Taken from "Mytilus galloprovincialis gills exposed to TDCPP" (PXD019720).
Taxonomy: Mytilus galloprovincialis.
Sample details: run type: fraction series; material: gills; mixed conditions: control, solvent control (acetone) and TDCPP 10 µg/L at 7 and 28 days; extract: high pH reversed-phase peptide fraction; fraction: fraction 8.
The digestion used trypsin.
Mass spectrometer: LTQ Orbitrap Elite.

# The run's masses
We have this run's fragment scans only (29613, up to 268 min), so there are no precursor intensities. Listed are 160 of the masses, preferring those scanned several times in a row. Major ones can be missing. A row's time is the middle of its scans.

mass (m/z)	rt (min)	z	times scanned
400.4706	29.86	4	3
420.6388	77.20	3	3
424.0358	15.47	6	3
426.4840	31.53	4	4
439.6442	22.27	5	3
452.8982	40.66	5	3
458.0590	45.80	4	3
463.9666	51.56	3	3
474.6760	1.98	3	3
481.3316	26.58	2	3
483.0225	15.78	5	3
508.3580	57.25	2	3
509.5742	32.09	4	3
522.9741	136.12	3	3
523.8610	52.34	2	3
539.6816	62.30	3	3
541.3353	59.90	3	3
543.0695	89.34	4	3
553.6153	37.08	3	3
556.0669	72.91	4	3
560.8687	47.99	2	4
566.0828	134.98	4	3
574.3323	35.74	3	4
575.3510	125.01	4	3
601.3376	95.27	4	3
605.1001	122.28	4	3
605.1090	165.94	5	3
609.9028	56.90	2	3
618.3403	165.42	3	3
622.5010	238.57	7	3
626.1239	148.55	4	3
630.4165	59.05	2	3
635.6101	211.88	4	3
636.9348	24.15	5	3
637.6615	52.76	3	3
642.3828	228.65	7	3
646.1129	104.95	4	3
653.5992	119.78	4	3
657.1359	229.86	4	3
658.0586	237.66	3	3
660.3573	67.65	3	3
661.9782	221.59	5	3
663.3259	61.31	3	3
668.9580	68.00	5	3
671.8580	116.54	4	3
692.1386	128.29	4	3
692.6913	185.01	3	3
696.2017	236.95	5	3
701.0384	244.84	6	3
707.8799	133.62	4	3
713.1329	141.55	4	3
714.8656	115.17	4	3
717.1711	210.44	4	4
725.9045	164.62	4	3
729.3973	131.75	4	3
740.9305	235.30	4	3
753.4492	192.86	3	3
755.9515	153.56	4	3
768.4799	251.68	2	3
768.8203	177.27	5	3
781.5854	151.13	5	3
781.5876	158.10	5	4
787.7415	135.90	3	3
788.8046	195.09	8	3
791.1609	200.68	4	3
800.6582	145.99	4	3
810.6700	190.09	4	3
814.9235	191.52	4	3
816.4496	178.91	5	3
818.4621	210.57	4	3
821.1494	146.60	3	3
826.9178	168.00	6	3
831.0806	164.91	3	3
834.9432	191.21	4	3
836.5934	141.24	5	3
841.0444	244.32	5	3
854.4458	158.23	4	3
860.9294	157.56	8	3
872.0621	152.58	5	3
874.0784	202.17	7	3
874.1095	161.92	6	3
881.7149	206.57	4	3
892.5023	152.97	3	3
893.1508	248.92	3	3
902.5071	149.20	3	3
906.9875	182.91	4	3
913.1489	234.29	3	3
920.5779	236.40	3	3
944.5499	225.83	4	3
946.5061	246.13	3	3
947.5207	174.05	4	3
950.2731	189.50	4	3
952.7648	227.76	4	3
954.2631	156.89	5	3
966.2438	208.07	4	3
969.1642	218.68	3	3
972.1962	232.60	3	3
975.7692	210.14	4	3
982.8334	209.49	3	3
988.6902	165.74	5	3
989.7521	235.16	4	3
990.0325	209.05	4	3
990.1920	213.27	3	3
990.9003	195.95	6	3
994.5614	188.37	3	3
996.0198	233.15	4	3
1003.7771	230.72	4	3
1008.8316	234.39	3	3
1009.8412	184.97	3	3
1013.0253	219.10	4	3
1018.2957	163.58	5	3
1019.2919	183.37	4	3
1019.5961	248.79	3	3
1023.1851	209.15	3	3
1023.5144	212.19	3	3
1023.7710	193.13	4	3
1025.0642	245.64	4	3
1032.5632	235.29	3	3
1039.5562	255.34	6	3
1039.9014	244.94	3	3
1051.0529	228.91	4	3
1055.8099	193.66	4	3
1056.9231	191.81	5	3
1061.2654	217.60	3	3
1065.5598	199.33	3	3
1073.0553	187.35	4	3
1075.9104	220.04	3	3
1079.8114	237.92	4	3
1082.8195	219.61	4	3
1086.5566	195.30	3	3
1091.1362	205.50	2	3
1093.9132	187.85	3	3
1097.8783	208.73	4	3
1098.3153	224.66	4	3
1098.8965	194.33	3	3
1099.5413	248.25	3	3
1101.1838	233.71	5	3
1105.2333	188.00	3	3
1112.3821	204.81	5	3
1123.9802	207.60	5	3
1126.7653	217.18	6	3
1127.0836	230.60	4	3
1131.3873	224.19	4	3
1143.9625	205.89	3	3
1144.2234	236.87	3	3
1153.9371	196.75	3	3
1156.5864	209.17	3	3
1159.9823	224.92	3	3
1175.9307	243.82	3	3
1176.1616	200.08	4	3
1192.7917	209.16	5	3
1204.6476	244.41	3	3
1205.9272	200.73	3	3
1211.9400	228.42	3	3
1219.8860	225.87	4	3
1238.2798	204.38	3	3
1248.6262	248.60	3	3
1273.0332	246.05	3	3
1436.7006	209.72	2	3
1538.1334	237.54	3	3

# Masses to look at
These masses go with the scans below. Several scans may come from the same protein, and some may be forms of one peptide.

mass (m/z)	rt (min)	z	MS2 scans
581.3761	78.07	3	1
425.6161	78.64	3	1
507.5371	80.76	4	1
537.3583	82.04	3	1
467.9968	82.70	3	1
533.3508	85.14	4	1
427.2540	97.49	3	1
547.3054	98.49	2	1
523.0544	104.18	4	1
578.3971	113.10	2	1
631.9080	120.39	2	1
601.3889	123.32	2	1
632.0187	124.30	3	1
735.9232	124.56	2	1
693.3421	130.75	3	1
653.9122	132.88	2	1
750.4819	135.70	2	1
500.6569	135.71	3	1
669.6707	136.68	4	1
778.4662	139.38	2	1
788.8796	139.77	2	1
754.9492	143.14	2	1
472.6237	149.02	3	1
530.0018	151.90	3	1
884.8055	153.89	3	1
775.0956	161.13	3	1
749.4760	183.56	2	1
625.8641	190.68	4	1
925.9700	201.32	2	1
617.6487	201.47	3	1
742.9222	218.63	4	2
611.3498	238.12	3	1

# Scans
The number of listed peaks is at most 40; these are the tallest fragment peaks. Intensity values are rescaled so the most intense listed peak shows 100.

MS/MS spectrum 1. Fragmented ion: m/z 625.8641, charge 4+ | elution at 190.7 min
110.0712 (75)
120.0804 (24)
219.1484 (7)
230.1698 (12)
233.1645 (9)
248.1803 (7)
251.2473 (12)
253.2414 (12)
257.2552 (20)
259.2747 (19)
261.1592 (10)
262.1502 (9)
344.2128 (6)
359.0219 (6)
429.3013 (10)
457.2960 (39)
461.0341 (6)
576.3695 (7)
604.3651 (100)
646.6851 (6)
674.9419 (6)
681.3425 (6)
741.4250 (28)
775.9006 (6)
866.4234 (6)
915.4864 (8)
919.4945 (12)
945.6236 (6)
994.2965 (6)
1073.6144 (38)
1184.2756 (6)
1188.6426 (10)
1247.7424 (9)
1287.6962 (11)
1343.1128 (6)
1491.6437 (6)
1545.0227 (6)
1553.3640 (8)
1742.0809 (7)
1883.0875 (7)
Suggested sequence: (tmt)-NIFHLVFIVDPLDK(tmt)ESR
Probability correct: 0.99
Protein: UDP-glucose:glycoprotein glucosyltransferase (MGAL_10B055210, A0A8B6CDP2)
Marked peaks:
m/z 262.1502: y2 +SR
m/z 1073.6144: y7
m/z 1188.6426: y8 +D
m/z 344.2128: b1 +(tmt)-N
m/z 457.2960: b2 +I
m/z 604.3651: b3 +F
m/z 741.4250: b4 +H
m/z 429.3013: a2
m/z 576.3695: a3
m/z 233.1645: int. IF-CO
m/z 261.1592: int. IF
m/z 110.0712: Imm-H
m/z 120.0804: Imm-F
m/z 230.1698: whole tag

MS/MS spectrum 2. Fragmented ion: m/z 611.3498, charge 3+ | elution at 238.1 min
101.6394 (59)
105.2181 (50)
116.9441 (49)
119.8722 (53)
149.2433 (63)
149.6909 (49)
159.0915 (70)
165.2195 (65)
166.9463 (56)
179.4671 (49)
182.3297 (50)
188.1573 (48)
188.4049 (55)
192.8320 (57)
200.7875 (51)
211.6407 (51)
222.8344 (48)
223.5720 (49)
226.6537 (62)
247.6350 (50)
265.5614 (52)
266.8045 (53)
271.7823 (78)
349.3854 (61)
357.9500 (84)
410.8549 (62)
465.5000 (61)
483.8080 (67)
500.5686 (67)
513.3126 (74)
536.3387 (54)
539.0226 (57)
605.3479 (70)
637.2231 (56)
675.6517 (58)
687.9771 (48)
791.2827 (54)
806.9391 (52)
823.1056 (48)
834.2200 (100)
Suggested sequence: (tmt)-FLDWVLSVEPQLR at M+1
Probability correct: 0.35
Protein: Dystonin (MGAL_10B005240, A0A8B6H9N8), if the peptide is right
Marked peaks:
m/z 513.3126: y4
m/z 605.3479: b3 +(tmt)-FLD
m/z 159.0915: Imm-W

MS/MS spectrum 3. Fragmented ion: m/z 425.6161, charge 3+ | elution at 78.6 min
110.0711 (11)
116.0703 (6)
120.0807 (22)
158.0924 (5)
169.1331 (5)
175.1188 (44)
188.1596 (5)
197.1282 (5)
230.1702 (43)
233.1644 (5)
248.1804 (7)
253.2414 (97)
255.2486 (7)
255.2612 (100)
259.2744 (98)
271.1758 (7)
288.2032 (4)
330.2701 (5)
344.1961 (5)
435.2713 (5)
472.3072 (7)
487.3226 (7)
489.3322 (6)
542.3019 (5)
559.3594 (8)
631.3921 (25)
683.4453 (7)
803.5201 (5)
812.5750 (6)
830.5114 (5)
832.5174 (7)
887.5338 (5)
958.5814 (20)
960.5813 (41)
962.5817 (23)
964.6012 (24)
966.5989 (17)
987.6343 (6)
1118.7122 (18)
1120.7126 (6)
Suggested sequence: (tmt)-GK(tmt)PVFIR
Probability correct: 0.99
Protein: Ubiquinol-cytochrome c reductase iron-sulfur subunit (MGAL_10B082079, A0A8B6CGQ6)
Marked peaks:
m/z 175.1188: y1 +R
m/z 288.2032: y2 +I
m/z 435.2713: y3 +F
m/z 631.3921: y5 +PV
m/z 987.6343: b5
m/z 158.0924: y1-NH3
m/z 271.1758: y2-NH3
m/z 120.0807: Imm-F
m/z 230.1702: whole tag

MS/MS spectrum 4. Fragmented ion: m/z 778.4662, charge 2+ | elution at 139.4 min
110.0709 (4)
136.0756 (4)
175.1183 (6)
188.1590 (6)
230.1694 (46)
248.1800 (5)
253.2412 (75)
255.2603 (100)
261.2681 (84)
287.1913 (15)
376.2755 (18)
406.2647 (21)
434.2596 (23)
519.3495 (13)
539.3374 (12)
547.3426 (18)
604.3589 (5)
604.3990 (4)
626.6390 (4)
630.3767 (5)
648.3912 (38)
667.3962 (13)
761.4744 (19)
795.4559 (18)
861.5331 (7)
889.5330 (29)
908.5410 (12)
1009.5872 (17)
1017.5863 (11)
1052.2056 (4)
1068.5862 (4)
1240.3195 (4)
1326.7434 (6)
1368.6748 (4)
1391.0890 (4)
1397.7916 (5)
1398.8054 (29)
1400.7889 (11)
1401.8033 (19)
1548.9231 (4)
Suggested sequence: (tmt)-GFITLQQYK(tmt)
Probability correct: 0.99
Protein: EF-hand domain-containing protein (MGAL_10B030447, A0A8B6F888)
Marked peaks:
m/z 376.2755: y1 +K(tmt)
m/z 539.3374: y2 +Y
m/z 667.3962: y3 +Q
m/z 795.4559: y4 +Q
m/z 908.5410: y5 +L
m/z 1009.5872: y6 +T
m/z 287.1913: b1 +(tmt)-G
m/z 434.2596: b2 +F
m/z 547.3426: b3 +I
m/z 648.3912: b4 +T
m/z 761.4744: b5 +L
m/z 889.5330: b6 +Q
m/z 1017.5863: b7 +Q
m/z 630.3767: b4-H2O
m/z 406.2647: a2
m/z 519.3495: a3
m/z 861.5331: a6
m/z 136.0756: Imm-Y
m/z 230.1694: whole tag

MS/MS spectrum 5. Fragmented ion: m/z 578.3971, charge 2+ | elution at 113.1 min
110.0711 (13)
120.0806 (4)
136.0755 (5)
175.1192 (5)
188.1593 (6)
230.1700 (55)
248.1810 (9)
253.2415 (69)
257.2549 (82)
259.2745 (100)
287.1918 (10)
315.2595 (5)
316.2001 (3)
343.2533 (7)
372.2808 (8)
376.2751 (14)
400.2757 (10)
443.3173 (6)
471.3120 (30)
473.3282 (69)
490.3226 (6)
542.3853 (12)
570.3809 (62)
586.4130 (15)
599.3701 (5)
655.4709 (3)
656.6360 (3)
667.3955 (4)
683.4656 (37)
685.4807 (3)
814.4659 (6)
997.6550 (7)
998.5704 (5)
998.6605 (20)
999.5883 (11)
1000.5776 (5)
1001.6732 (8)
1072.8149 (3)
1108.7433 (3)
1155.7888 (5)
Suggested sequence: (tmt)-GALVIPK(tmt)
Probability correct: 0.70
Protein: Reverse transcriptase domain-containing protein (MGAL_10B013242, A0A8B6DSF8), if the peptide is right
Marked peaks:
m/z 376.2751: y1 +K(tmt)
m/z 473.3282: y2 +P
m/z 586.4130: y3 +I
m/z 685.4807: y4 +V
m/z 287.1918: b1 +(tmt)-G
m/z 471.3120: b3 +AL
m/z 570.3809: b4 +V
m/z 683.4656: b5 +I
m/z 443.3173: a3
m/z 542.3853: a4
m/z 655.4709: a5
m/z 1155.7888: precursor
m/z 230.1700: whole tag

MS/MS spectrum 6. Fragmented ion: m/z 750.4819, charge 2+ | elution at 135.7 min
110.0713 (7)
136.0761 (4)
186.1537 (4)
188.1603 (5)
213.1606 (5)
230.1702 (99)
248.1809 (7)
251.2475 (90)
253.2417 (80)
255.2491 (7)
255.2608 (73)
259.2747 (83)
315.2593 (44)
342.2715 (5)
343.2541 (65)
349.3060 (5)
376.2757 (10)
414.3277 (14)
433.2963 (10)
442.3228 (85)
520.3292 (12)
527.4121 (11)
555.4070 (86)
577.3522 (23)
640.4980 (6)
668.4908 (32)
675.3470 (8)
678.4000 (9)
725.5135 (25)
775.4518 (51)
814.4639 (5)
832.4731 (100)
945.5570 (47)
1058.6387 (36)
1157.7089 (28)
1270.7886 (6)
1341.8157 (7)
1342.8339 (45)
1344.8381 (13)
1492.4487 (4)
Suggested sequence: (tmt)-IVLLGPTGSGK(tmt)
Probability correct: 0.99
Protein: Adenylate kinase (MGAL_10B092028, A0A8B6H7L7)
Marked peaks:
m/z 376.2757: y1 +K(tmt)
m/z 433.2963: y2 +G
m/z 520.3292: y3 +S
m/z 577.3522: y4 +G
m/z 678.4000: y5 +T
m/z 775.4518: y6 +P
m/z 832.4731: y7 +G
m/z 945.5570: y8 +L
m/z 1058.6387: y9 +L
m/z 1157.7089: y10 +V
m/z 343.2541: b1 +(tmt)-I
m/z 442.3228: b2 +V
m/z 555.4070: b3 +L
m/z 668.4908: b4 +L
m/z 725.5135: b5 +G
m/z 814.4639: y7-H2O
m/z 315.2593: a1
m/z 414.3277: a2
m/z 527.4121: a3
m/z 640.4980: a4
m/z 213.1606: int. VL
m/z 230.1702: whole tag

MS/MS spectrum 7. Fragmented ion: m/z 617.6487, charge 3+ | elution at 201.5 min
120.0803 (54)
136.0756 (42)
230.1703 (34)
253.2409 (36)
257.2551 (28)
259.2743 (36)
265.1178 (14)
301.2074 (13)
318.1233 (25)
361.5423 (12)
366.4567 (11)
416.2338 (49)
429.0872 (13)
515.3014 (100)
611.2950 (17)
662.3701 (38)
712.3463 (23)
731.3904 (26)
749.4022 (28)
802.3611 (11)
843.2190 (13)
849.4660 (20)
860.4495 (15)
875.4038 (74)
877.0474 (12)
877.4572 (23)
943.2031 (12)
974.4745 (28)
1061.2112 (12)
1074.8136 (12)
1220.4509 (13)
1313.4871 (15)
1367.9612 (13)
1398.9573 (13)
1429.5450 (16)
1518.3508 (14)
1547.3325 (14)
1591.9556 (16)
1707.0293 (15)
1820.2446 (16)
Suggested sequence: (tmt)-ADVFSQVYTYLC(cam)R
Probability correct: 0.99
Protein: Adenylate kinase (MGAL_10B092028, A0A8B6H7L7)
Marked peaks:
m/z 611.2950: y4
m/z 712.3463: y5 +T
m/z 875.4038: y6 +Y
m/z 974.4745: y7 +V
m/z 301.2074: b1 +(tmt)-A
m/z 416.2338: b2 +D
m/z 515.3014: b3 +V
m/z 662.3701: b4 +F
m/z 749.4022: b5 +S
m/z 877.4572: b6 +Q
m/z 318.1233: y2-NH3
m/z 731.3904: b5-H2O
m/z 849.4660: a6
m/z 265.1178: int. YT
m/z 120.0803: Imm-F
m/z 136.0756: Imm-Y
m/z 230.1703: whole tag

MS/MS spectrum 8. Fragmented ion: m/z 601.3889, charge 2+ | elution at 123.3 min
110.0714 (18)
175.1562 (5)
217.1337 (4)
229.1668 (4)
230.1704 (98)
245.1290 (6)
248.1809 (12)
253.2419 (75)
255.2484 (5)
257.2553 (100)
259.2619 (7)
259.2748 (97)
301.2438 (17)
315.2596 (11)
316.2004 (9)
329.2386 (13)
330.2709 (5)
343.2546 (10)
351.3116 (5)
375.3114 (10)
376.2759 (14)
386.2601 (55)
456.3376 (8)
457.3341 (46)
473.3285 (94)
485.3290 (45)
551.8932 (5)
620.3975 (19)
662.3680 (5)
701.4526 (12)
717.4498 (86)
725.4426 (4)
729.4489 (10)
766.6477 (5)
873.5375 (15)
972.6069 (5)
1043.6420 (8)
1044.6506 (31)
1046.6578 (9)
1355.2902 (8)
Suggested sequence: (tmt)-VGVPFPK(tmt)
Probability correct: 0.99
Protein: MOB kinase activator 3B (MGAL_10B064650, A0A8B6H304)
Marked peaks:
m/z 376.2759: y1 +K(tmt)
m/z 473.3285: y2 +P
m/z 620.3975: y3 +F
m/z 717.4498: y4 +P
m/z 873.5375: y6 +GV
m/z 329.2386: b1 +(tmt)-V
m/z 386.2601: b2 +G
m/z 485.3290: b3 +V
m/z 729.4489: b5 +PF
m/z 301.2438: a1
m/z 457.3341: a3
m/z 701.4526: a5
m/z 217.1337: int. PF-CO
m/z 245.1290: int. PF
m/z 230.1704: whole tag

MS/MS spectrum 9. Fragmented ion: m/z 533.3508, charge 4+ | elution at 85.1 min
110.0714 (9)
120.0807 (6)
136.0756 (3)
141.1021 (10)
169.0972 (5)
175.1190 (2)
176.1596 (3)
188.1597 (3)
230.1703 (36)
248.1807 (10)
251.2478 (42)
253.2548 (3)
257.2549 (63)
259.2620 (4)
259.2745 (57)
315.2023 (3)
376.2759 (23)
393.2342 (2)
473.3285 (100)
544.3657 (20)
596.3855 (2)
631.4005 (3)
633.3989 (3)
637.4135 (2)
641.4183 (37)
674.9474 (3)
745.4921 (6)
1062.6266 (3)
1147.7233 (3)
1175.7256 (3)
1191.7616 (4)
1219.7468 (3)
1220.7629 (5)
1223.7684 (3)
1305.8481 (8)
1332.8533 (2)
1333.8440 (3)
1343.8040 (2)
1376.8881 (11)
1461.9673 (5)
Suggested sequence: (tmt)-YK(tmt)K(tmt)PTALPAPK(tmt)
Probability correct: 0.99
Protein: MOB kinase activator 3B (MGAL_10B064650, A0A8B6H304)
Marked peaks:
m/z 376.2759: y1 +K(tmt)
m/z 473.3285: y2 +P
m/z 544.3657: y3 +A
m/z 641.4183: y4 +P
m/z 393.2342: b1 +(tmt)-Y
m/z 1305.8481: b5
m/z 1376.8881: b6 +A
m/z 745.4921: b7++ +L
m/z 141.1021: int. PA-CO
m/z 169.0972: int. PA
m/z 136.0756: Imm-Y
m/z 230.1703: whole tag

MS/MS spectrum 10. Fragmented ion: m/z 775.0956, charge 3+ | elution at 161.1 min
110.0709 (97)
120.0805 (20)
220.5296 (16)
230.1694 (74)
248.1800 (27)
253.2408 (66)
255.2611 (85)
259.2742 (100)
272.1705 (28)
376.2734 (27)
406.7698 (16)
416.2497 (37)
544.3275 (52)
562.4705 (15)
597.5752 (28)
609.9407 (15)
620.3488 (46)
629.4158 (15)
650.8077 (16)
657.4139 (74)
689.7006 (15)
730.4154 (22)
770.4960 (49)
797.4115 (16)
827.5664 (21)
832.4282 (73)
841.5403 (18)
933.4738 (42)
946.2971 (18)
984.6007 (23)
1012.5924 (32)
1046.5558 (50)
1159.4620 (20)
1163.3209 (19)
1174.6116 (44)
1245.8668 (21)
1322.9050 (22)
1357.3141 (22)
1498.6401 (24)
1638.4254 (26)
Suggested sequence: (tmt)-SINLLAGNHQITPDQIFGR
Probability correct: 0.99
Protein: Apple domain-containing protein (MGAL_10B049696, A0A8B6CCQ6)
Marked peaks:
m/z 620.3488: y5
m/z 832.4282: y7 +PD
m/z 933.4738: y8 +T
m/z 1046.5558: y9 +I
m/z 1174.6116: y10 +Q
m/z 544.3275: b3 +(tmt)-SIN
m/z 657.4139: b4 +L
m/z 770.4960: b5 +L
m/z 841.5403: b6 +A
m/z 1012.5924: b8 +GN
m/z 629.4158: a4
m/z 984.6007: a8
m/z 110.0709: Imm-H
m/z 120.0805: Imm-F
m/z 230.1694: whole tag

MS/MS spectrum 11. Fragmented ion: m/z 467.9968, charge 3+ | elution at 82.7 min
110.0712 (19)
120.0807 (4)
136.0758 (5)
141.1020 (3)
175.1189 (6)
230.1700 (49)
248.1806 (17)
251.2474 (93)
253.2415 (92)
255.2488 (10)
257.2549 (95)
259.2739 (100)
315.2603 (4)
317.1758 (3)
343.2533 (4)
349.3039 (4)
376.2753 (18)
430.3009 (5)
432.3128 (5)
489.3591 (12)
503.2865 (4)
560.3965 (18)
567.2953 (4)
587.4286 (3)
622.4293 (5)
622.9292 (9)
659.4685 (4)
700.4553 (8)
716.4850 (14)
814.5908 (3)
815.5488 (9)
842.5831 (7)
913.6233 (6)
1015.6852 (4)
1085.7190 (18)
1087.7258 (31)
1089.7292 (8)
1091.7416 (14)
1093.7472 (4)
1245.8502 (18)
Suggested sequence: (tmt)-K(tmt)VGVALK(tmt)
Probability correct: 0.90
Protein: 40S ribosomal protein S4 (MGAL_10B081526, A0A8B6FLH7)
Marked peaks:
m/z 376.2753: y1 +K(tmt)
m/z 489.3591: y2 +L
m/z 560.3965: y3 +A
m/z 659.4685: y4 +V
m/z 716.4850: y5 +G
m/z 815.5488: y6 +V
m/z 587.4286: b1 +(tmt)-K(tmt)
m/z 842.5831: b4 +VGV
m/z 913.6233: b5 +A
m/z 814.5908: a4
m/z 230.1700: whole tag

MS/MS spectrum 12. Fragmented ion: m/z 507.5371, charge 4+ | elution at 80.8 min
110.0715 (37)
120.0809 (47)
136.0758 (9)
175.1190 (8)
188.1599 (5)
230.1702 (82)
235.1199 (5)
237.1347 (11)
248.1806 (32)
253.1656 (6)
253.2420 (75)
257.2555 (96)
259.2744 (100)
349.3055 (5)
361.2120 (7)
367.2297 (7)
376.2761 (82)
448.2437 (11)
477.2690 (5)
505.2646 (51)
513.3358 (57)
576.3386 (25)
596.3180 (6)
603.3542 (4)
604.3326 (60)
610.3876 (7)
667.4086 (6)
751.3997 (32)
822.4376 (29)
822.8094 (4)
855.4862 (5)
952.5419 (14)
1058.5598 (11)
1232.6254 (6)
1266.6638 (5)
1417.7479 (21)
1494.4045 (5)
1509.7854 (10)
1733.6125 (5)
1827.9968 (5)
Suggested sequence: (tmt)-MSGVFAPRPSTGPHK(tmt)
Probability correct: 0.99
Protein: 40S ribosomal protein S4 (MGAL_10B081526, A0A8B6FLH7)
Marked peaks:
m/z 376.2761: y1 +K(tmt)
m/z 513.3358: y2 +H
m/z 610.3876: y3 +P
m/z 667.4086: y4 +G
m/z 855.4862: y6 +ST
m/z 952.5419: y7 +P
m/z 603.3542: y9++ +PR
m/z 361.2120: b1 +(tmt)-M
m/z 448.2437: b2 +S
m/z 505.2646: b3 +G
m/z 604.3326: b4 +V
m/z 751.3997: b5 +F
m/z 822.4376: b6 +A
m/z 1417.7479: b12
m/z 1058.5598: b8-NH3
m/z 477.2690: a3
m/z 576.3386: a4
m/z 235.1199: int. PH
m/z 596.3180: int. PRPSTG
m/z 110.0715: Imm-H
m/z 120.0809: Imm-F
m/z 230.1702: whole tag

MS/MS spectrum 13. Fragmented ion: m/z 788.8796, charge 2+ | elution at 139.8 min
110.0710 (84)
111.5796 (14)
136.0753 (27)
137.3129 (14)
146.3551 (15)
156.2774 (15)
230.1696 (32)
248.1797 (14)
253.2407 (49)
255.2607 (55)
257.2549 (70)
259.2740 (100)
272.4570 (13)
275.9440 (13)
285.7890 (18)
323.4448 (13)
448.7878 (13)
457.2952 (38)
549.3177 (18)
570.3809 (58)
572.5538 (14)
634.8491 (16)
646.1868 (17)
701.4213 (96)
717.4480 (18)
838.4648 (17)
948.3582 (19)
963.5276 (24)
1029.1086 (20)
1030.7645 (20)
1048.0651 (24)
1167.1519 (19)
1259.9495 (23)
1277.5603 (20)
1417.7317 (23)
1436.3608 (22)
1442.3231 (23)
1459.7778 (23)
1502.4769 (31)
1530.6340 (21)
Suggested sequence: no peptide assigned

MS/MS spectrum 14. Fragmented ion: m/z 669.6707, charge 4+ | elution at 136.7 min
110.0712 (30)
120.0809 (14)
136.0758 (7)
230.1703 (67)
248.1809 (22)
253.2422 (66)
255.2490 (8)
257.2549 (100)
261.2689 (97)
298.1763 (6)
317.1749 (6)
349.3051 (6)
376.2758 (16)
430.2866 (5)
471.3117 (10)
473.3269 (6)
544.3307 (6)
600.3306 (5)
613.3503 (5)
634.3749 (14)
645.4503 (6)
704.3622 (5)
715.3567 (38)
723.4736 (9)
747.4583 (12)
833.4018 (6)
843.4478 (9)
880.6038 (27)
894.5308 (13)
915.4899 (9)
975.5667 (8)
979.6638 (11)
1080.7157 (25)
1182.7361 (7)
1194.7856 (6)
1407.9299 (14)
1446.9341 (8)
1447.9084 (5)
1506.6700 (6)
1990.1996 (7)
Suggested sequence: (tmt)-GNQADK(tmt)PVTLITVFK(tmt)K(tmt)
Probability correct: 0.90
Protein: long-chain-fatty-acid--CoA ligase (MGAL_10B048638, A0A8B6BSQ7)
Marked peaks:
m/z 376.2758: y1 +K(tmt)
m/z 880.6038: y3 +FK(tmt)
m/z 979.6638: y4 +V
m/z 1080.7157: y5 +T
m/z 1407.9299: y8 +TLI
m/z 600.3306: b4
m/z 715.3567: b5 +D
m/z 298.1763: int. PVT
m/z 544.3307: int. ADK(tmt)
m/z 120.0809: Imm-F
m/z 230.1703: whole tag

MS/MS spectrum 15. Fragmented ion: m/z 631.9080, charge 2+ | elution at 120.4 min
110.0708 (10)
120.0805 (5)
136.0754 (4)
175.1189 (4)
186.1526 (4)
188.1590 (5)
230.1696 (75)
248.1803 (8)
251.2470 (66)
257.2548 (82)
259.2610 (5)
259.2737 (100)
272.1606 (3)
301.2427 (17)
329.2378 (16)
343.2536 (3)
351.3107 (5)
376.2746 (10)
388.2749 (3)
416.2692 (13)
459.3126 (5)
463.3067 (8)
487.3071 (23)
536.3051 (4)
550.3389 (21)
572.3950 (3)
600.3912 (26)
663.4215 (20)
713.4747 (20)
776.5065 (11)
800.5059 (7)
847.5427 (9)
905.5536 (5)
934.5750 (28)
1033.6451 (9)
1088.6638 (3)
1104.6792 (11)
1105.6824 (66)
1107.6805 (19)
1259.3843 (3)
Suggested sequence: (tmt)-VSALLSSK(tmt)
Probability correct: 0.99
Protein: UDP-glucose:glycoprotein glucosyltransferase (MGAL_10B055210, A0A8B6CDP2)
Marked peaks:
m/z 376.2746: y1 +K(tmt)
m/z 463.3067: y2 +S
m/z 550.3389: y3 +S
m/z 663.4215: y4 +L
m/z 776.5065: y5 +L
m/z 847.5427: y6 +A
m/z 934.5750: y7 +S
m/z 329.2378: b1 +(tmt)-V
m/z 416.2692: b2 +S
m/z 487.3071: b3 +A
m/z 600.3912: b4 +L
m/z 713.4747: b5 +L
m/z 800.5059: b6 +S
m/z 301.2427: a1
m/z 388.2749: a2
m/z 459.3126: a3
m/z 572.3950: a4
m/z 272.1606: int. SAL
m/z 230.1696: whole tag

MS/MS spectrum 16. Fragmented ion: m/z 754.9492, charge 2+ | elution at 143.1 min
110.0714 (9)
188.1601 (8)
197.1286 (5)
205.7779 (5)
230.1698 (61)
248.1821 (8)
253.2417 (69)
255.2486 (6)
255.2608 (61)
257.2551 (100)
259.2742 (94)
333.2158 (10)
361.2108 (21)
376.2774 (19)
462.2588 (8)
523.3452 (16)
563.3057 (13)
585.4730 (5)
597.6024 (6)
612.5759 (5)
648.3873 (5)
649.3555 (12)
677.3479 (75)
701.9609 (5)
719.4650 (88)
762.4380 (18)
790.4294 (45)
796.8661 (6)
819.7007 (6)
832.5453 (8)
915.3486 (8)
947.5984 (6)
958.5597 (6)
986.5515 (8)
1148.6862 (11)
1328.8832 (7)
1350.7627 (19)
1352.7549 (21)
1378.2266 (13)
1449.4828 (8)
Suggested sequence: (tmt)-MTTNLPVFK(tmt)
Probability correct: 0.99
Protein: Sorting nexin-3 (MGAL_10B035905, A0A8B6CN16)
Marked peaks:
m/z 376.2774: y1 +K(tmt)
m/z 523.3452: y2 +F
m/z 719.4650: y4 +PV
m/z 832.5453: y5 +L
m/z 1148.6862: y8 +TTN
m/z 361.2108: b1 +(tmt)-M
m/z 462.2588: b2 +T
m/z 563.3057: b3 +T
m/z 677.3479: b4 +N
m/z 790.4294: b5 +L
m/z 986.5515: b7 +PV
m/z 333.2158: a1
m/z 649.3555: a4
m/z 762.4380: a5
m/z 958.5597: a7
m/z 230.1698: whole tag

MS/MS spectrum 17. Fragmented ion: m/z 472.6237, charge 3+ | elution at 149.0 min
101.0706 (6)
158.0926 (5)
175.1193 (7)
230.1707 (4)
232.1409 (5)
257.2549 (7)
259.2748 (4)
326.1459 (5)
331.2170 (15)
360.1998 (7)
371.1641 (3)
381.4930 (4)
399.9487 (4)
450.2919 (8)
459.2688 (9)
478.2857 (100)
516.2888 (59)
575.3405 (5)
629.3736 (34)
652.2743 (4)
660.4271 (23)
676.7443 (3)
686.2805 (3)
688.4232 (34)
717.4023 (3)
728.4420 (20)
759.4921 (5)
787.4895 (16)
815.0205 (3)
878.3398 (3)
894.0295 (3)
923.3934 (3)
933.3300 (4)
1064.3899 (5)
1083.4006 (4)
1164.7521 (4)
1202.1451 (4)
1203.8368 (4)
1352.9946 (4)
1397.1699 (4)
Suggested sequence: (tmt)-TFPIVIGVQGR
Probability correct: 0.99
Protein: CLIC N-terminal domain-containing protein (MGAL_10B092320A, A0A8B6C045)
Marked peaks:
m/z 175.1193: y1 +R
m/z 232.1409: y2 +G
m/z 360.1998: y3 +Q
m/z 459.2688: y4 +V
m/z 516.2888: y5 +G
m/z 629.3736: y6 +I
m/z 728.4420: y7 +V
m/z 331.2170: b1 +(tmt)-T
m/z 478.2857: b2 +F
m/z 575.3405: b3 +P
m/z 688.4232: b4 +I
m/z 787.4895: b5 +V
m/z 158.0926: y1-NH3
m/z 450.2919: a2
m/z 660.4271: a4
m/z 759.4921: a5
m/z 101.0706: Imm-Q
m/z 230.1707: whole tag

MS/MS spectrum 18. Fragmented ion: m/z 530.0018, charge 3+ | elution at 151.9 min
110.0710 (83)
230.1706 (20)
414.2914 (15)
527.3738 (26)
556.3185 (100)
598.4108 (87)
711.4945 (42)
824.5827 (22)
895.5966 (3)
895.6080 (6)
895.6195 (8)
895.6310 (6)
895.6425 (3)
Suggested sequence: (tmt)-ALLAILAHPGNIR
Probability correct: 0.99
Protein: UBA domain-containing protein (MGAL_10B028690, A0A8B6HSW7)
Marked peaks:
m/z 556.3185: y5
m/z 414.2914: b2 +(tmt)-AL
m/z 527.3738: b3 +L
m/z 598.4108: b4 +A
m/z 711.4945: b5 +I
m/z 824.5827: b6 +L
m/z 895.6195: b7 +A
m/z 110.0710: Imm-H
m/z 230.1706: whole tag

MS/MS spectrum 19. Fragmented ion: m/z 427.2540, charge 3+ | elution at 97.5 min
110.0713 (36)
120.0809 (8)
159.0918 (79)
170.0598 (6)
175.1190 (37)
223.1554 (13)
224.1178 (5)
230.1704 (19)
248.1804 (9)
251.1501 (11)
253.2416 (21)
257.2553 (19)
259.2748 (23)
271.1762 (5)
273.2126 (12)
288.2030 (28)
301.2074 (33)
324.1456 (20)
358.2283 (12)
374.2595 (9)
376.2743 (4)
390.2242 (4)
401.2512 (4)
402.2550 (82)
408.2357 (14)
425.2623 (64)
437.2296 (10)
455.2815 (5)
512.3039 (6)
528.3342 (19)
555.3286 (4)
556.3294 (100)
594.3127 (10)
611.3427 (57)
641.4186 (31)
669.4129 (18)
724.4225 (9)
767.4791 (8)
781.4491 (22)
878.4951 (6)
Suggested sequence: (tmt)-ATPGLWHLR
Probability correct: 0.99
Protein: UDP-glucose:glycoprotein glucosyltransferase (MGAL_10B055210, A0A8B6CDP2)
Marked peaks:
m/z 175.1190: y1 +R
m/z 288.2030: y2 +L
m/z 425.2623: y3 +H
m/z 611.3427: y4 +W
m/z 724.4225: y5 +L
m/z 781.4491: y6 +G
m/z 878.4951: y7 +P
m/z 301.2074: b1 +(tmt)-A
m/z 402.2550: b2 +T
m/z 556.3294: b4 +PG
m/z 669.4129: b5 +L
m/z 271.1762: y2-NH3
m/z 408.2357: y3-NH3
m/z 594.3127: y4-NH3
m/z 273.2126: a1
m/z 374.2595: a2
m/z 528.3342: a4
m/z 641.4186: a5
m/z 223.1554: int. HL-CO
m/z 251.1501: int. HL
m/z 324.1456: int. WH
m/z 437.2296: int. LWH
m/z 110.0713: Imm-H
m/z 159.0918: Imm-W
m/z 230.1704: whole tag

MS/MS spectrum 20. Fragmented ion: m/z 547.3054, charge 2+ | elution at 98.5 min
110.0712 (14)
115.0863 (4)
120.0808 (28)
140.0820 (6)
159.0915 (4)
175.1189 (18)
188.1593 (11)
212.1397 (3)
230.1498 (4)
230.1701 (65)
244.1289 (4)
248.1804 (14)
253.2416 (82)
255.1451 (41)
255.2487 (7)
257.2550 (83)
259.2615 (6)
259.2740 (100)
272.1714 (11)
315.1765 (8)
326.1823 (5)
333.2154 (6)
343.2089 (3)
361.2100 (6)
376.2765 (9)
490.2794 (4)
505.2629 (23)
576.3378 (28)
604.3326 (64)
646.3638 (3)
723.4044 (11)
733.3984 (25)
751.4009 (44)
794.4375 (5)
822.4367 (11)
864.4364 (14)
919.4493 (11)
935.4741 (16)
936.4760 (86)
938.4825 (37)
Against scan 12, this peptide measures about 933.52 Da lighter. The peaks in common include that scan's b1, b3, b4, b5 and b6.
Suggested sequence: (tmt)-MSGVFAPR
Probability correct: 0.99
Protein: 40S ribosomal protein S4 (MGAL_10B081526, A0A8B6FLH7)
Marked peaks:
m/z 175.1189: y1 +R
m/z 272.1714: y2 +P
m/z 343.2089: y3 +A
m/z 490.2794: y4 +F
m/z 646.3638: y6 +GV
m/z 733.3984: y7 +S
m/z 361.2100: b1 +(tmt)-M
m/z 505.2629: b3 +SG
m/z 604.3326: b4 +V
m/z 751.4009: b5 +F
m/z 822.4367: b6 +A
m/z 255.1451: y2-NH3
m/z 326.1823: y3-NH3
m/z 315.1765: y6-NH3++
m/z 333.2154: a1
m/z 576.3378: a4
m/z 723.4044: a5
m/z 794.4375: a6
m/z 244.1289: int. SGV
m/z 120.0808: Imm-F
m/z 230.1701: whole tag

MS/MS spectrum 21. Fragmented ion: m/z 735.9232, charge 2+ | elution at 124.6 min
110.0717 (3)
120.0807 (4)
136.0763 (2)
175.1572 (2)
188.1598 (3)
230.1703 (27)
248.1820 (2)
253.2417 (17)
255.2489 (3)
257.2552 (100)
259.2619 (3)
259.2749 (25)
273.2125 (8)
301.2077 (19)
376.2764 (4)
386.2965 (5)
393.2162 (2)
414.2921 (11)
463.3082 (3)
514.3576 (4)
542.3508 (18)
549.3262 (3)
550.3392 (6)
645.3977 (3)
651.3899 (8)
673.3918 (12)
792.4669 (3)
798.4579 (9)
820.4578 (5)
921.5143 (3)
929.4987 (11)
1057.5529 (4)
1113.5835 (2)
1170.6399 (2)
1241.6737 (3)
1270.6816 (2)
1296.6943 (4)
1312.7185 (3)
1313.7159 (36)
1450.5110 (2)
Suggested sequence: (tmt)-AIQMFTSSK(tmt)
Probability correct: 0.99
Protein: VWFA domain-containing protein (MGAL_10B085500, A0A8B6GSG4)
Marked peaks:
m/z 376.2764: y1 +K(tmt)
m/z 463.3082: y2 +S
m/z 550.3392: y3 +S
m/z 651.3899: y4 +T
m/z 798.4579: y5 +F
m/z 929.4987: y6 +M
m/z 1057.5529: y7 +Q
m/z 1170.6399: y8 +I
m/z 301.2077: b1 +(tmt)-A
m/z 414.2921: b2 +I
m/z 542.3508: b3 +Q
m/z 673.3918: b4 +M
m/z 820.4578: b5 +F
m/z 921.5143: b6 +T
m/z 273.2125: a1
m/z 386.2965: a2
m/z 514.3576: a3
m/z 645.3977: a4
m/z 792.4669: a5
m/z 120.0807: Imm-F
m/z 230.1703: whole tag

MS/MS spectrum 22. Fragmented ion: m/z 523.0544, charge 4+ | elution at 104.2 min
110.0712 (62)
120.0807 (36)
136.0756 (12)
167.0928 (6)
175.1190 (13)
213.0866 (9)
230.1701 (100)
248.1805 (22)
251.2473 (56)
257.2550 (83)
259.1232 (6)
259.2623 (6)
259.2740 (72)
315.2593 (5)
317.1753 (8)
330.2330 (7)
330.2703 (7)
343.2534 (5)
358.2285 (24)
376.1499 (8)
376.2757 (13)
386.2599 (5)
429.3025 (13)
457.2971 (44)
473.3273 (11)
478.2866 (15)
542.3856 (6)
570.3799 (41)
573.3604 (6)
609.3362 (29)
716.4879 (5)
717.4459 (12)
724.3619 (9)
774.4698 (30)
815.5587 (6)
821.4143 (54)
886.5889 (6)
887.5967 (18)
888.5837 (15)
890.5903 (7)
Suggested sequence: (tmt)-GAVLFGHK(tmt)PDYIASR
Probability correct: 0.99
Protein: Uncharacterized protein (MGAL_10B035498, A0A8B6CY57)
Marked peaks:
m/z 175.1190: y1 +R
m/z 609.3362: y5
m/z 724.3619: y6 +D
m/z 821.4143: y7 +P
m/z 358.2285: b2 +(tmt)-GA
m/z 457.2971: b3 +V
m/z 570.3799: b4 +L
m/z 717.4459: b5 +F
m/z 774.4698: b6 +G
m/z 330.2330: a2
m/z 429.3025: a3
m/z 542.3856: a4
m/z 213.0866: int. PD
m/z 376.1499: int. PDY
m/z 110.0712: Imm-H
m/z 120.0807: Imm-F
m/z 136.0756: Imm-Y
m/z 230.1701: whole tag

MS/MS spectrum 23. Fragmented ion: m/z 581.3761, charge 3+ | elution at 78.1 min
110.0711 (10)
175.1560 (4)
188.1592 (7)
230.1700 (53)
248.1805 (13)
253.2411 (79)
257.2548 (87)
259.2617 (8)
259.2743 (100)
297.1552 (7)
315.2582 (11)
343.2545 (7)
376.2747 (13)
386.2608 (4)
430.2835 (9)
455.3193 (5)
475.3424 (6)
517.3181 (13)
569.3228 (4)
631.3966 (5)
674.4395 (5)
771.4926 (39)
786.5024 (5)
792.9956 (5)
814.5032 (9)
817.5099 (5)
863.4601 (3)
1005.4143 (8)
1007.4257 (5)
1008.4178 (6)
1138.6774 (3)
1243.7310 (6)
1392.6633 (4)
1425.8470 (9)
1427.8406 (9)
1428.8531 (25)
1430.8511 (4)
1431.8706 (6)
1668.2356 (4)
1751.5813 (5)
Suggested sequence: (tmt)-LSSPK(tmt)PAQVK(tmt)
Probability correct: 0.99
Protein: Apple domain-containing protein (MGAL_10B049696, A0A8B6CCQ6)
Marked peaks:
m/z 376.2747: y1 +K(tmt)
m/z 475.3424: y2 +V
m/z 674.4395: y4 +AQ
m/z 771.4926: y5 +P
m/z 343.2545: b1 +(tmt)-L
m/z 430.2835: b2 +S
m/z 517.3181: b3 +S
m/z 315.2582: a1
m/z 230.1700: whole tag

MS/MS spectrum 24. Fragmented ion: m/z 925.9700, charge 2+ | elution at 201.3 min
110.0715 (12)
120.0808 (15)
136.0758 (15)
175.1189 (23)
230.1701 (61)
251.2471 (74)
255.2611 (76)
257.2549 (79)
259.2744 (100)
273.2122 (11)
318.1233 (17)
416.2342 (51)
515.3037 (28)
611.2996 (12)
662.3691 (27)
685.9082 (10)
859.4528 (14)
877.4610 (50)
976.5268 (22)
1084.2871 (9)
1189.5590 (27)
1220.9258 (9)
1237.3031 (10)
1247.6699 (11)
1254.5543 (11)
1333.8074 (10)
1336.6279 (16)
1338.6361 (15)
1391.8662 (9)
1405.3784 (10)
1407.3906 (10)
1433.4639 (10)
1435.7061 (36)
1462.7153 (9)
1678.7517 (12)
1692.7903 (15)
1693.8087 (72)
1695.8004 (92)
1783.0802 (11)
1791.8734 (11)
The same neutral mass as scan 7, in a different charge state and at about the same time. Shared peaks include that scan's b2, b3, b4, b6 and y4.
Suggested sequence: (tmt)-ADVFSQVYTYLC(cam)R
Probability correct: 0.99
Protein: Adenylate kinase (MGAL_10B092028, A0A8B6H7L7)
Marked peaks:
m/z 175.1189: y1 +R
m/z 611.2996: y4 +YLC(cam)
m/z 1189.5590: y9
m/z 1336.6279: y10 +F
m/z 1435.7061: y11 +V
m/z 416.2342: b2 +(tmt)-AD
m/z 515.3037: b3 +V
m/z 662.3691: b4 +F
m/z 877.4610: b6 +SQ
m/z 976.5268: b7 +V
m/z 318.1233: y2-NH3
m/z 859.4528: b6-H2O
m/z 273.2122: a1
m/z 120.0808: Imm-F
m/z 136.0758: Imm-Y
m/z 230.1701: whole tag

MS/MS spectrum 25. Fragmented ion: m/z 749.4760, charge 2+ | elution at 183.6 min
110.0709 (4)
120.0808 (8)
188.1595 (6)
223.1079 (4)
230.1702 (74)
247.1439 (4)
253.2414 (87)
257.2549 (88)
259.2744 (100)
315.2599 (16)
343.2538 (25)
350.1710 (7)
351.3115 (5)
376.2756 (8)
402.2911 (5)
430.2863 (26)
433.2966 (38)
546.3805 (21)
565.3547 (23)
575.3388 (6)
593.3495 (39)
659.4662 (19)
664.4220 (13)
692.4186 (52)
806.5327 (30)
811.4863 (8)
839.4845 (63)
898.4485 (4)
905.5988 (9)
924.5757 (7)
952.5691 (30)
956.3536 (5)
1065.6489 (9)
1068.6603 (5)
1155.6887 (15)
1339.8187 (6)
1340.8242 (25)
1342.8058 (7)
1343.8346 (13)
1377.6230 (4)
Suggested sequence: (tmt)-LSYVFIIGK(tmt)
Probability correct: 0.99
Protein: 40S ribosomal protein S4 (MGAL_10B081526, A0A8B6FLH7)
Marked peaks:
m/z 376.2756: y1 +K(tmt)
m/z 433.2966: y2 +G
m/z 546.3805: y3 +I
m/z 659.4662: y4 +I
m/z 806.5327: y5 +F
m/z 905.5988: y6 +V
m/z 1068.6603: y7 +Y
m/z 1155.6887: y8 +S
m/z 343.2538: b1 +(tmt)-L
m/z 430.2863: b2 +S
m/z 593.3495: b3 +Y
m/z 692.4186: b4 +V
m/z 839.4845: b5 +F
m/z 952.5691: b6 +I
m/z 1065.6489: b7 +I
m/z 575.3388: b3-H2O
m/z 315.2599: a1
m/z 402.2911: a2
m/z 565.3547: a3
m/z 664.4220: a4
m/z 811.4863: a5
m/z 924.5757: a6
m/z 247.1439: int. VF
m/z 350.1710: int. SYV
m/z 120.0808: Imm-F
m/z 230.1702: whole tag

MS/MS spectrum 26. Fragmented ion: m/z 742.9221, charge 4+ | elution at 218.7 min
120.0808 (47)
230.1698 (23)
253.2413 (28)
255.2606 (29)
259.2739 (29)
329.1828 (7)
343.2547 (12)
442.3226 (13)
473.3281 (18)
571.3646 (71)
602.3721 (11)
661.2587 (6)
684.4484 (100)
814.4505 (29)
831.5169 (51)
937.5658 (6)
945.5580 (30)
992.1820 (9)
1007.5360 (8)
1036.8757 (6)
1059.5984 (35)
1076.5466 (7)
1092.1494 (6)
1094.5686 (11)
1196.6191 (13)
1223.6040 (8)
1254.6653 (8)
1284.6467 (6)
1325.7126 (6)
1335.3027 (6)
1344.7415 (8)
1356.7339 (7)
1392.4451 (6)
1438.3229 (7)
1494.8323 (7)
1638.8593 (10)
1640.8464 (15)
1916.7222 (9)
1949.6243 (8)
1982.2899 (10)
Suggested sequence: (tmt)-IVELFNNLTSQLIFHRPDEPK(tmt)
Probability correct: 0.99
Protein: EF-hand domain-containing protein (MGAL_10B030447, A0A8B6F888)
Marked peaks:
m/z 473.3281: y2 +PK(tmt)
m/z 602.3721: y3 +E
m/z 814.4505: y5 +PD
m/z 343.2547: b1 +(tmt)-I
m/z 442.3226: b2 +V
m/z 571.3646: b3 +E
m/z 684.4484: b4 +L
m/z 831.5169: b5 +F
m/z 945.5580: b6 +N
m/z 1059.5984: b7 +N
m/z 329.1828: int. NLT
m/z 120.0808: Imm-F
m/z 230.1698: whole tag

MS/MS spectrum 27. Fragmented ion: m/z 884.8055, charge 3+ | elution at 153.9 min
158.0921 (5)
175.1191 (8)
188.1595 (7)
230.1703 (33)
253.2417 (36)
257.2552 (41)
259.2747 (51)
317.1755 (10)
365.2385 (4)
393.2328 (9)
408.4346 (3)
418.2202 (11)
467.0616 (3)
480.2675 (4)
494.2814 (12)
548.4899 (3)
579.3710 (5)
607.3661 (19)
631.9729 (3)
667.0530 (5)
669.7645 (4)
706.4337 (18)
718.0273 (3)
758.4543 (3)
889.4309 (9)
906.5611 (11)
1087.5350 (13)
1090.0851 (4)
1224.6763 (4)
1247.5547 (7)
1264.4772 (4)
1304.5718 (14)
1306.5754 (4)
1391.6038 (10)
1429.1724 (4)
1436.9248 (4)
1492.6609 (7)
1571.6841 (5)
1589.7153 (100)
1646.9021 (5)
Suggested sequence: (tmt)-YTLVK(tmt)PTSGC(cam)PTGWVEGWR
Probability correct: 0.99
Protein: Apextrin C-terminal domain-containing protein (MGAL_10B090758, A0A8B6ER85)
Marked peaks:
m/z 175.1191: y1 +R
m/z 418.2202: y3 +GW
m/z 889.4309: y7
m/z 1087.5350: y9 +PT
m/z 1247.5547: y10 +C(cam)
m/z 1304.5718: y11 +G
m/z 1391.6038: y12 +S
m/z 1492.6609: y13 +T
m/z 1589.7153: y14 +P
m/z 393.2328: b1 +(tmt)-Y
m/z 494.2814: b2 +T
m/z 607.3661: b3 +L
m/z 706.4337: b4 +V
m/z 158.0921: y1-NH3
m/z 365.2385: a1
m/z 579.3710: a3
m/z 230.1703: whole tag

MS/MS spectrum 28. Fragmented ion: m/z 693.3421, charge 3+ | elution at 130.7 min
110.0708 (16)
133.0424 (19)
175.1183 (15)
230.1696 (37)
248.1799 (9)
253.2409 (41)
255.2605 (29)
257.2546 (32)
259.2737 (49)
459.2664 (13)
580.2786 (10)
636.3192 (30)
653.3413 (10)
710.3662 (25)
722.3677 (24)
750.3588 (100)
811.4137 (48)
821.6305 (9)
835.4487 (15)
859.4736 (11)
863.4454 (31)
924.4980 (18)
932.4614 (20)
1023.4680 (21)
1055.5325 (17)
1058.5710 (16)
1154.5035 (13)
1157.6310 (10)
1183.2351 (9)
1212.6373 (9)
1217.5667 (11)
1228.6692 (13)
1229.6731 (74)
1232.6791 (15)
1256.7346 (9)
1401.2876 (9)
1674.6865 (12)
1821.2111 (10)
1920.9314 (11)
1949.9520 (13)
Suggested sequence: (tmt)-FDSGNLC(cam)MITGGHNLGR
Probability correct: 0.99
Protein: 40S ribosomal protein S4 (MGAL_10B081526, A0A8B6FLH7)
Marked peaks:
m/z 175.1183: y1 +R
m/z 459.2664: y4 +NLG
m/z 653.3413: y6 +GH
m/z 710.3662: y7 +G
m/z 811.4137: y8 +T
m/z 924.4980: y9 +I
m/z 1055.5325: y10 +M
m/z 636.3192: b4
m/z 750.3588: b5 +N
m/z 863.4454: b6 +L
m/z 1023.4680: b7 +C(cam)
m/z 1154.5035: b8 +M
m/z 722.3677: a5
m/z 835.4487: a6
m/z 110.0708: Imm-H
m/z 133.0424: Imm-C(cam)
m/z 230.1696: whole tag

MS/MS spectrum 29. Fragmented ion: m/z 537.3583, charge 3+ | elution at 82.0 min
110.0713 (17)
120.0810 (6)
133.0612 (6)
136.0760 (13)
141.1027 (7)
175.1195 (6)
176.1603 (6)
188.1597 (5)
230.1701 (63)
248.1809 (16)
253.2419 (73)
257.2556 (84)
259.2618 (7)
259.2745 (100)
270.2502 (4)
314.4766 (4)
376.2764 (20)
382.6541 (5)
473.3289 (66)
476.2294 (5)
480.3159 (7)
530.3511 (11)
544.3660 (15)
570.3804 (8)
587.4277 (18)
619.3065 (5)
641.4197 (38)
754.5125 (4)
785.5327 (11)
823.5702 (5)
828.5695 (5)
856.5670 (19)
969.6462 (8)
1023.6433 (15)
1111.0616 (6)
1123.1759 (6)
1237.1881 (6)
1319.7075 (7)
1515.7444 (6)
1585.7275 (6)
Against scan 9, this peptide measures about 520.32 Da lighter. Recurring here: that scan's y1, y2, y3 and y4. Moved by the same mass: scan 9's b5 to 785.5327 (b3 here), b6 to 856.5670 (b4 here).
Suggested sequence: (tmt)-K(tmt)PTALPAPK(tmt)
Probability correct: 0.99
Protein: MOB kinase activator 3B (MGAL_10B064650, A0A8B6H304)
Marked peaks:
m/z 376.2764: y1 +K(tmt)
m/z 473.3289: y2 +P
m/z 544.3660: y3 +A
m/z 641.4197: y4 +P
m/z 1023.6433: y8
m/z 587.4277: b1 +(tmt)-K(tmt)
m/z 785.5327: b3 +PT
m/z 856.5670: b4 +A
m/z 969.6462: b5 +L
m/z 828.5695: a4
m/z 230.1701: whole tag

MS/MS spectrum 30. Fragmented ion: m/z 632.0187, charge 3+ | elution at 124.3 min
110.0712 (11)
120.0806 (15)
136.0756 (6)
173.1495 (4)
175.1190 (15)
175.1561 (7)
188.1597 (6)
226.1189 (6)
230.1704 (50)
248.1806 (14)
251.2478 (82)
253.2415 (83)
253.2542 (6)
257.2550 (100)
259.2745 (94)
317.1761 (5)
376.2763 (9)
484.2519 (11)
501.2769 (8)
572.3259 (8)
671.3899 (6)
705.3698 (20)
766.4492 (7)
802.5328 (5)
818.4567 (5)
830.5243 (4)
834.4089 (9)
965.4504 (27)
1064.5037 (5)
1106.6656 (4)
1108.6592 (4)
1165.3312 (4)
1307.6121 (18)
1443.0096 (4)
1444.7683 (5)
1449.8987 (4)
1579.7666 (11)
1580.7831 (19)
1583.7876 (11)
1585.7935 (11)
Suggested sequence: (tmt)-K(tmt)GWVMEGFPQTR
Probability correct: 0.99
Protein: Adenylate kinase (MGAL_10B092028, A0A8B6H7L7)
Marked peaks:
m/z 175.1190: y1 +R
m/z 501.2769: y4 +PQT
m/z 705.3698: y6 +GF
m/z 834.4089: y7 +E
m/z 965.4504: y8 +M
m/z 1064.5037: y9 +V
m/z 1307.6121: y11 +GW
m/z 830.5243: b3 +(tmt)-K(tmt)GW
m/z 484.2519: y4-NH3
m/z 802.5328: a3
m/z 120.0806: Imm-F
m/z 230.1704: whole tag

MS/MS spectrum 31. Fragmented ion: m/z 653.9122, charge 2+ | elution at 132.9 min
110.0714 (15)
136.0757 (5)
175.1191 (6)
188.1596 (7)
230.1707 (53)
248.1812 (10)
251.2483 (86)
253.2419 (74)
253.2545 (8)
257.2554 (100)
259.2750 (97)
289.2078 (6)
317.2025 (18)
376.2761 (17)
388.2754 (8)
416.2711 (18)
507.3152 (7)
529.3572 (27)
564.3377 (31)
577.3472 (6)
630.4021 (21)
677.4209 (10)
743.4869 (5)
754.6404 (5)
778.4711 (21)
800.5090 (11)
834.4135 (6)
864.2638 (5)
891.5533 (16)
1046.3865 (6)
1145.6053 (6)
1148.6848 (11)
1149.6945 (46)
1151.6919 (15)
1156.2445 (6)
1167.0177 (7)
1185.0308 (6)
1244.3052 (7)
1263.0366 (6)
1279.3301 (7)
Suggested sequence: (tmt)-SVLTLGMK(tmt)
Probability correct: 0.99
Protein: UDP-glucose:glycoprotein glucosyltransferase (MGAL_10B055210, A0A8B6CDP2)
Marked peaks:
m/z 376.2761: y1 +K(tmt)
m/z 507.3152: y2 +M
m/z 564.3377: y3 +G
m/z 677.4209: y4 +L
m/z 778.4711: y5 +T
m/z 891.5533: y6 +L
m/z 317.2025: b1 +(tmt)-S
m/z 416.2711: b2 +V
m/z 529.3572: b3 +L
m/z 630.4021: b4 +T
m/z 743.4869: b5 +L
m/z 800.5090: b6 +G
m/z 289.2078: a1
m/z 388.2754: a2
m/z 230.1707: whole tag

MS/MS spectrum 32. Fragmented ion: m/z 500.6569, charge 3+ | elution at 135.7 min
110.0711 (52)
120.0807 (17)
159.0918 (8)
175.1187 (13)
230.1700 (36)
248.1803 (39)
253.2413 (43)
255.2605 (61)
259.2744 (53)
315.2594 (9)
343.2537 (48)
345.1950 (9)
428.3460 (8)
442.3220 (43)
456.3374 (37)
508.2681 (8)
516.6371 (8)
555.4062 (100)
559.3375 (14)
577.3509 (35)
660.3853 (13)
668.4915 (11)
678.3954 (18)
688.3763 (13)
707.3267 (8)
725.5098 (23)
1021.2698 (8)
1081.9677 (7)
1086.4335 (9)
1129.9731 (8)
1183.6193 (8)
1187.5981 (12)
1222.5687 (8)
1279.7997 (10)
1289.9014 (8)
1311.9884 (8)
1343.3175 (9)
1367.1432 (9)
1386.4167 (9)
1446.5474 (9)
Same neutral mass as scan 6, at another charge and at about the same time. Shared peaks include that scan's b1, b2, b3, b4, b5, y4 and y5.
Suggested sequence: (tmt)-IVLLGPTGSGK(tmt)
Probability correct: 0.99
Protein: Adenylate kinase (MGAL_10B092028, A0A8B6H7L7)
Marked peaks:
m/z 577.3509: y4
m/z 678.3954: y5 +T
m/z 343.2537: b1 +(tmt)-I
m/z 442.3220: b2 +V
m/z 555.4062: b3 +L
m/z 668.4915: b4 +L
m/z 725.5098: b5 +G
m/z 559.3375: y4-H2O
m/z 660.3853: y5-H2O
m/z 315.2594: a1
m/z 230.1700: whole tag

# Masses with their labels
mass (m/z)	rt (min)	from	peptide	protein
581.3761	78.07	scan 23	(tmt)-LSSPK(tmt)PAQVK(tmt)	Apple domain-containing protein (A0A8B6CCQ6)
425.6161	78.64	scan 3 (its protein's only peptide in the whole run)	(tmt)-GK(tmt)PVFIR	Ubiquinol-cytochrome c reductase iron-sulfur subunit (A0A8B6CGQ6) (rests on one peptide)
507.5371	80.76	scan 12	(tmt)-MSGVFAPRPSTGPHK(tmt)	40S ribosomal protein S4 (A0A8B6FLH7)
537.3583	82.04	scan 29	(tmt)-K(tmt)PTALPAPK(tmt)	MOB kinase activator 3B (A0A8B6H304)
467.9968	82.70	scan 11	(tmt)-K(tmt)VGVALK(tmt)	40S ribosomal protein S4 (A0A8B6FLH7)
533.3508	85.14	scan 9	(tmt)-YK(tmt)K(tmt)PTALPAPK(tmt)	MOB kinase activator 3B (A0A8B6H304)
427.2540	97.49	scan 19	(tmt)-ATPGLWHLR	UDP-glucose:glycoprotein glucosyltransferase (A0A8B6CDP2)
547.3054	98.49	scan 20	(tmt)-MSGVFAPR	40S ribosomal protein S4 (A0A8B6FLH7)
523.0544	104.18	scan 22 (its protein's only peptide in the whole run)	(tmt)-GAVLFGHK(tmt)PDYIASR	Uncharacterized protein (A0A8B6CY57) (rests on one peptide)
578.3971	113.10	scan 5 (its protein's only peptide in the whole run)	(tmt)-GALVIPK(tmt) (uncertain)	Reverse transcriptase domain-containing protein (A0A8B6DSF8), if the peptide is right (rests on one peptide)
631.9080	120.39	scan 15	(tmt)-VSALLSSK(tmt)	UDP-glucose:glycoprotein glucosyltransferase (A0A8B6CDP2)
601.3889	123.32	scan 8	(tmt)-VGVPFPK(tmt)	MOB kinase activator 3B (A0A8B6H304)
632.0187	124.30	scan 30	(tmt)-K(tmt)GWVMEGFPQTR	Adenylate kinase (A0A8B6H7L7)
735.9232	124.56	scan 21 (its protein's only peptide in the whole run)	(tmt)-AIQMFTSSK(tmt)	VWFA domain-containing protein (A0A8B6GSG4) (rests on one peptide)
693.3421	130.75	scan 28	(tmt)-FDSGNLC(cam)MITGGHNLGR	40S ribosomal protein S4 (A0A8B6FLH7)
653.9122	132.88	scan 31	(tmt)-SVLTLGMK(tmt)	UDP-glucose:glycoprotein glucosyltransferase (A0A8B6CDP2)
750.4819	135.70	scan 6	(tmt)-IVLLGPTGSGK(tmt)	Adenylate kinase (A0A8B6H7L7)
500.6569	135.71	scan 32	(tmt)-IVLLGPTGSGK(tmt)	Adenylate kinase (A0A8B6H7L7)
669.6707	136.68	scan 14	(tmt)-GNQADK(tmt)PVTLITVFK(tmt)K(tmt)	long-chain-fatty-acid--CoA ligase (A0A8B6BSQ7)
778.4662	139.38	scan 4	(tmt)-GFITLQQYK(tmt)	EF-hand domain-containing protein (A0A8B6F888)
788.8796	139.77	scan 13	not assigned	-
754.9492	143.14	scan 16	(tmt)-MTTNLPVFK(tmt)	Sorting nexin-3 (A0A8B6CN16)
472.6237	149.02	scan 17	(tmt)-TFPIVIGVQGR	CLIC N-terminal domain-containing protein (A0A8B6C045)
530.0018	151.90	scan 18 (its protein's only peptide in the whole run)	(tmt)-ALLAILAHPGNIR	UBA domain-containing protein (A0A8B6HSW7) (rests on one peptide)
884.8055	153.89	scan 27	(tmt)-YTLVK(tmt)PTSGC(cam)PTGWVEGWR	Apextrin C-terminal domain-containing protein (A0A8B6ER85)
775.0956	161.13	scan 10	(tmt)-SINLLAGNHQITPDQIFGR	Apple domain-containing protein (A0A8B6CCQ6)
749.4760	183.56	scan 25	(tmt)-LSYVFIIGK(tmt)	40S ribosomal protein S4 (A0A8B6FLH7)
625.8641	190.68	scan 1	(tmt)-NIFHLVFIVDPLDK(tmt)ESR	UDP-glucose:glycoprotein glucosyltransferase (A0A8B6CDP2)
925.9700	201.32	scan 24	(tmt)-ADVFSQVYTYLC(cam)R	Adenylate kinase (A0A8B6H7L7)
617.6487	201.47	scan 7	(tmt)-ADVFSQVYTYLC(cam)R	Adenylate kinase (A0A8B6H7L7)
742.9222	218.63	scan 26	(tmt)-IVELFNNLTSQLIFHRPDEPK(tmt)	EF-hand domain-containing protein (A0A8B6F888)
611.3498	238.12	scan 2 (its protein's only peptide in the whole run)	(tmt)-FLDWVLSVEPQLR at M+1 (only a guess)	Dystonin (A0A8B6H9N8), if the peptide is right (rests on one peptide)

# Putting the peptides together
- Scans 1, 15, 19 and 31: 4 peptides of UDP-glucose:glycoprotein glucosyltransferase (MGAL_10B055210, A0A8B6CDP2). These scans cover residues 479-495, 923-930, 1041-1048 and 1130-1138 of its 1527 residues.
- Scans 4 and 26: 2 peptides of EF-hand domain-containing protein (MGAL_10B030447, A0A8B6F888). These scans cover residues 26-46 and 88-96 of its 141 residues.
- Scans 6, 7, 24, 30 and 32: 3 peptides of Adenylate kinase (MGAL_10B092028, A0A8B6H7L7). These scans cover residues 134-145, 247-259 and 271-281 of its 479 residues.
- Scans 8, 9 and 29: 3 peptides of MOB kinase activator 3B (MGAL_10B064650, A0A8B6H304). These scans cover residues 112-122 and 145-151 of its 222 residues.
- Scans 10 and 23: 2 peptides of Apple domain-containing protein (MGAL_10B049696, A0A8B6CCQ6). These scans cover residues 307-325 and 1161-1170 of its 1362 residues.
- Scans 11, 12, 20, 25 and 28: 5 peptides of 40S ribosomal protein S4 (MGAL_10B081526, A0A8B6FLH7). These scans cover residues 40-54, 145-151, 192-208 and 239-247 of its 276 residues.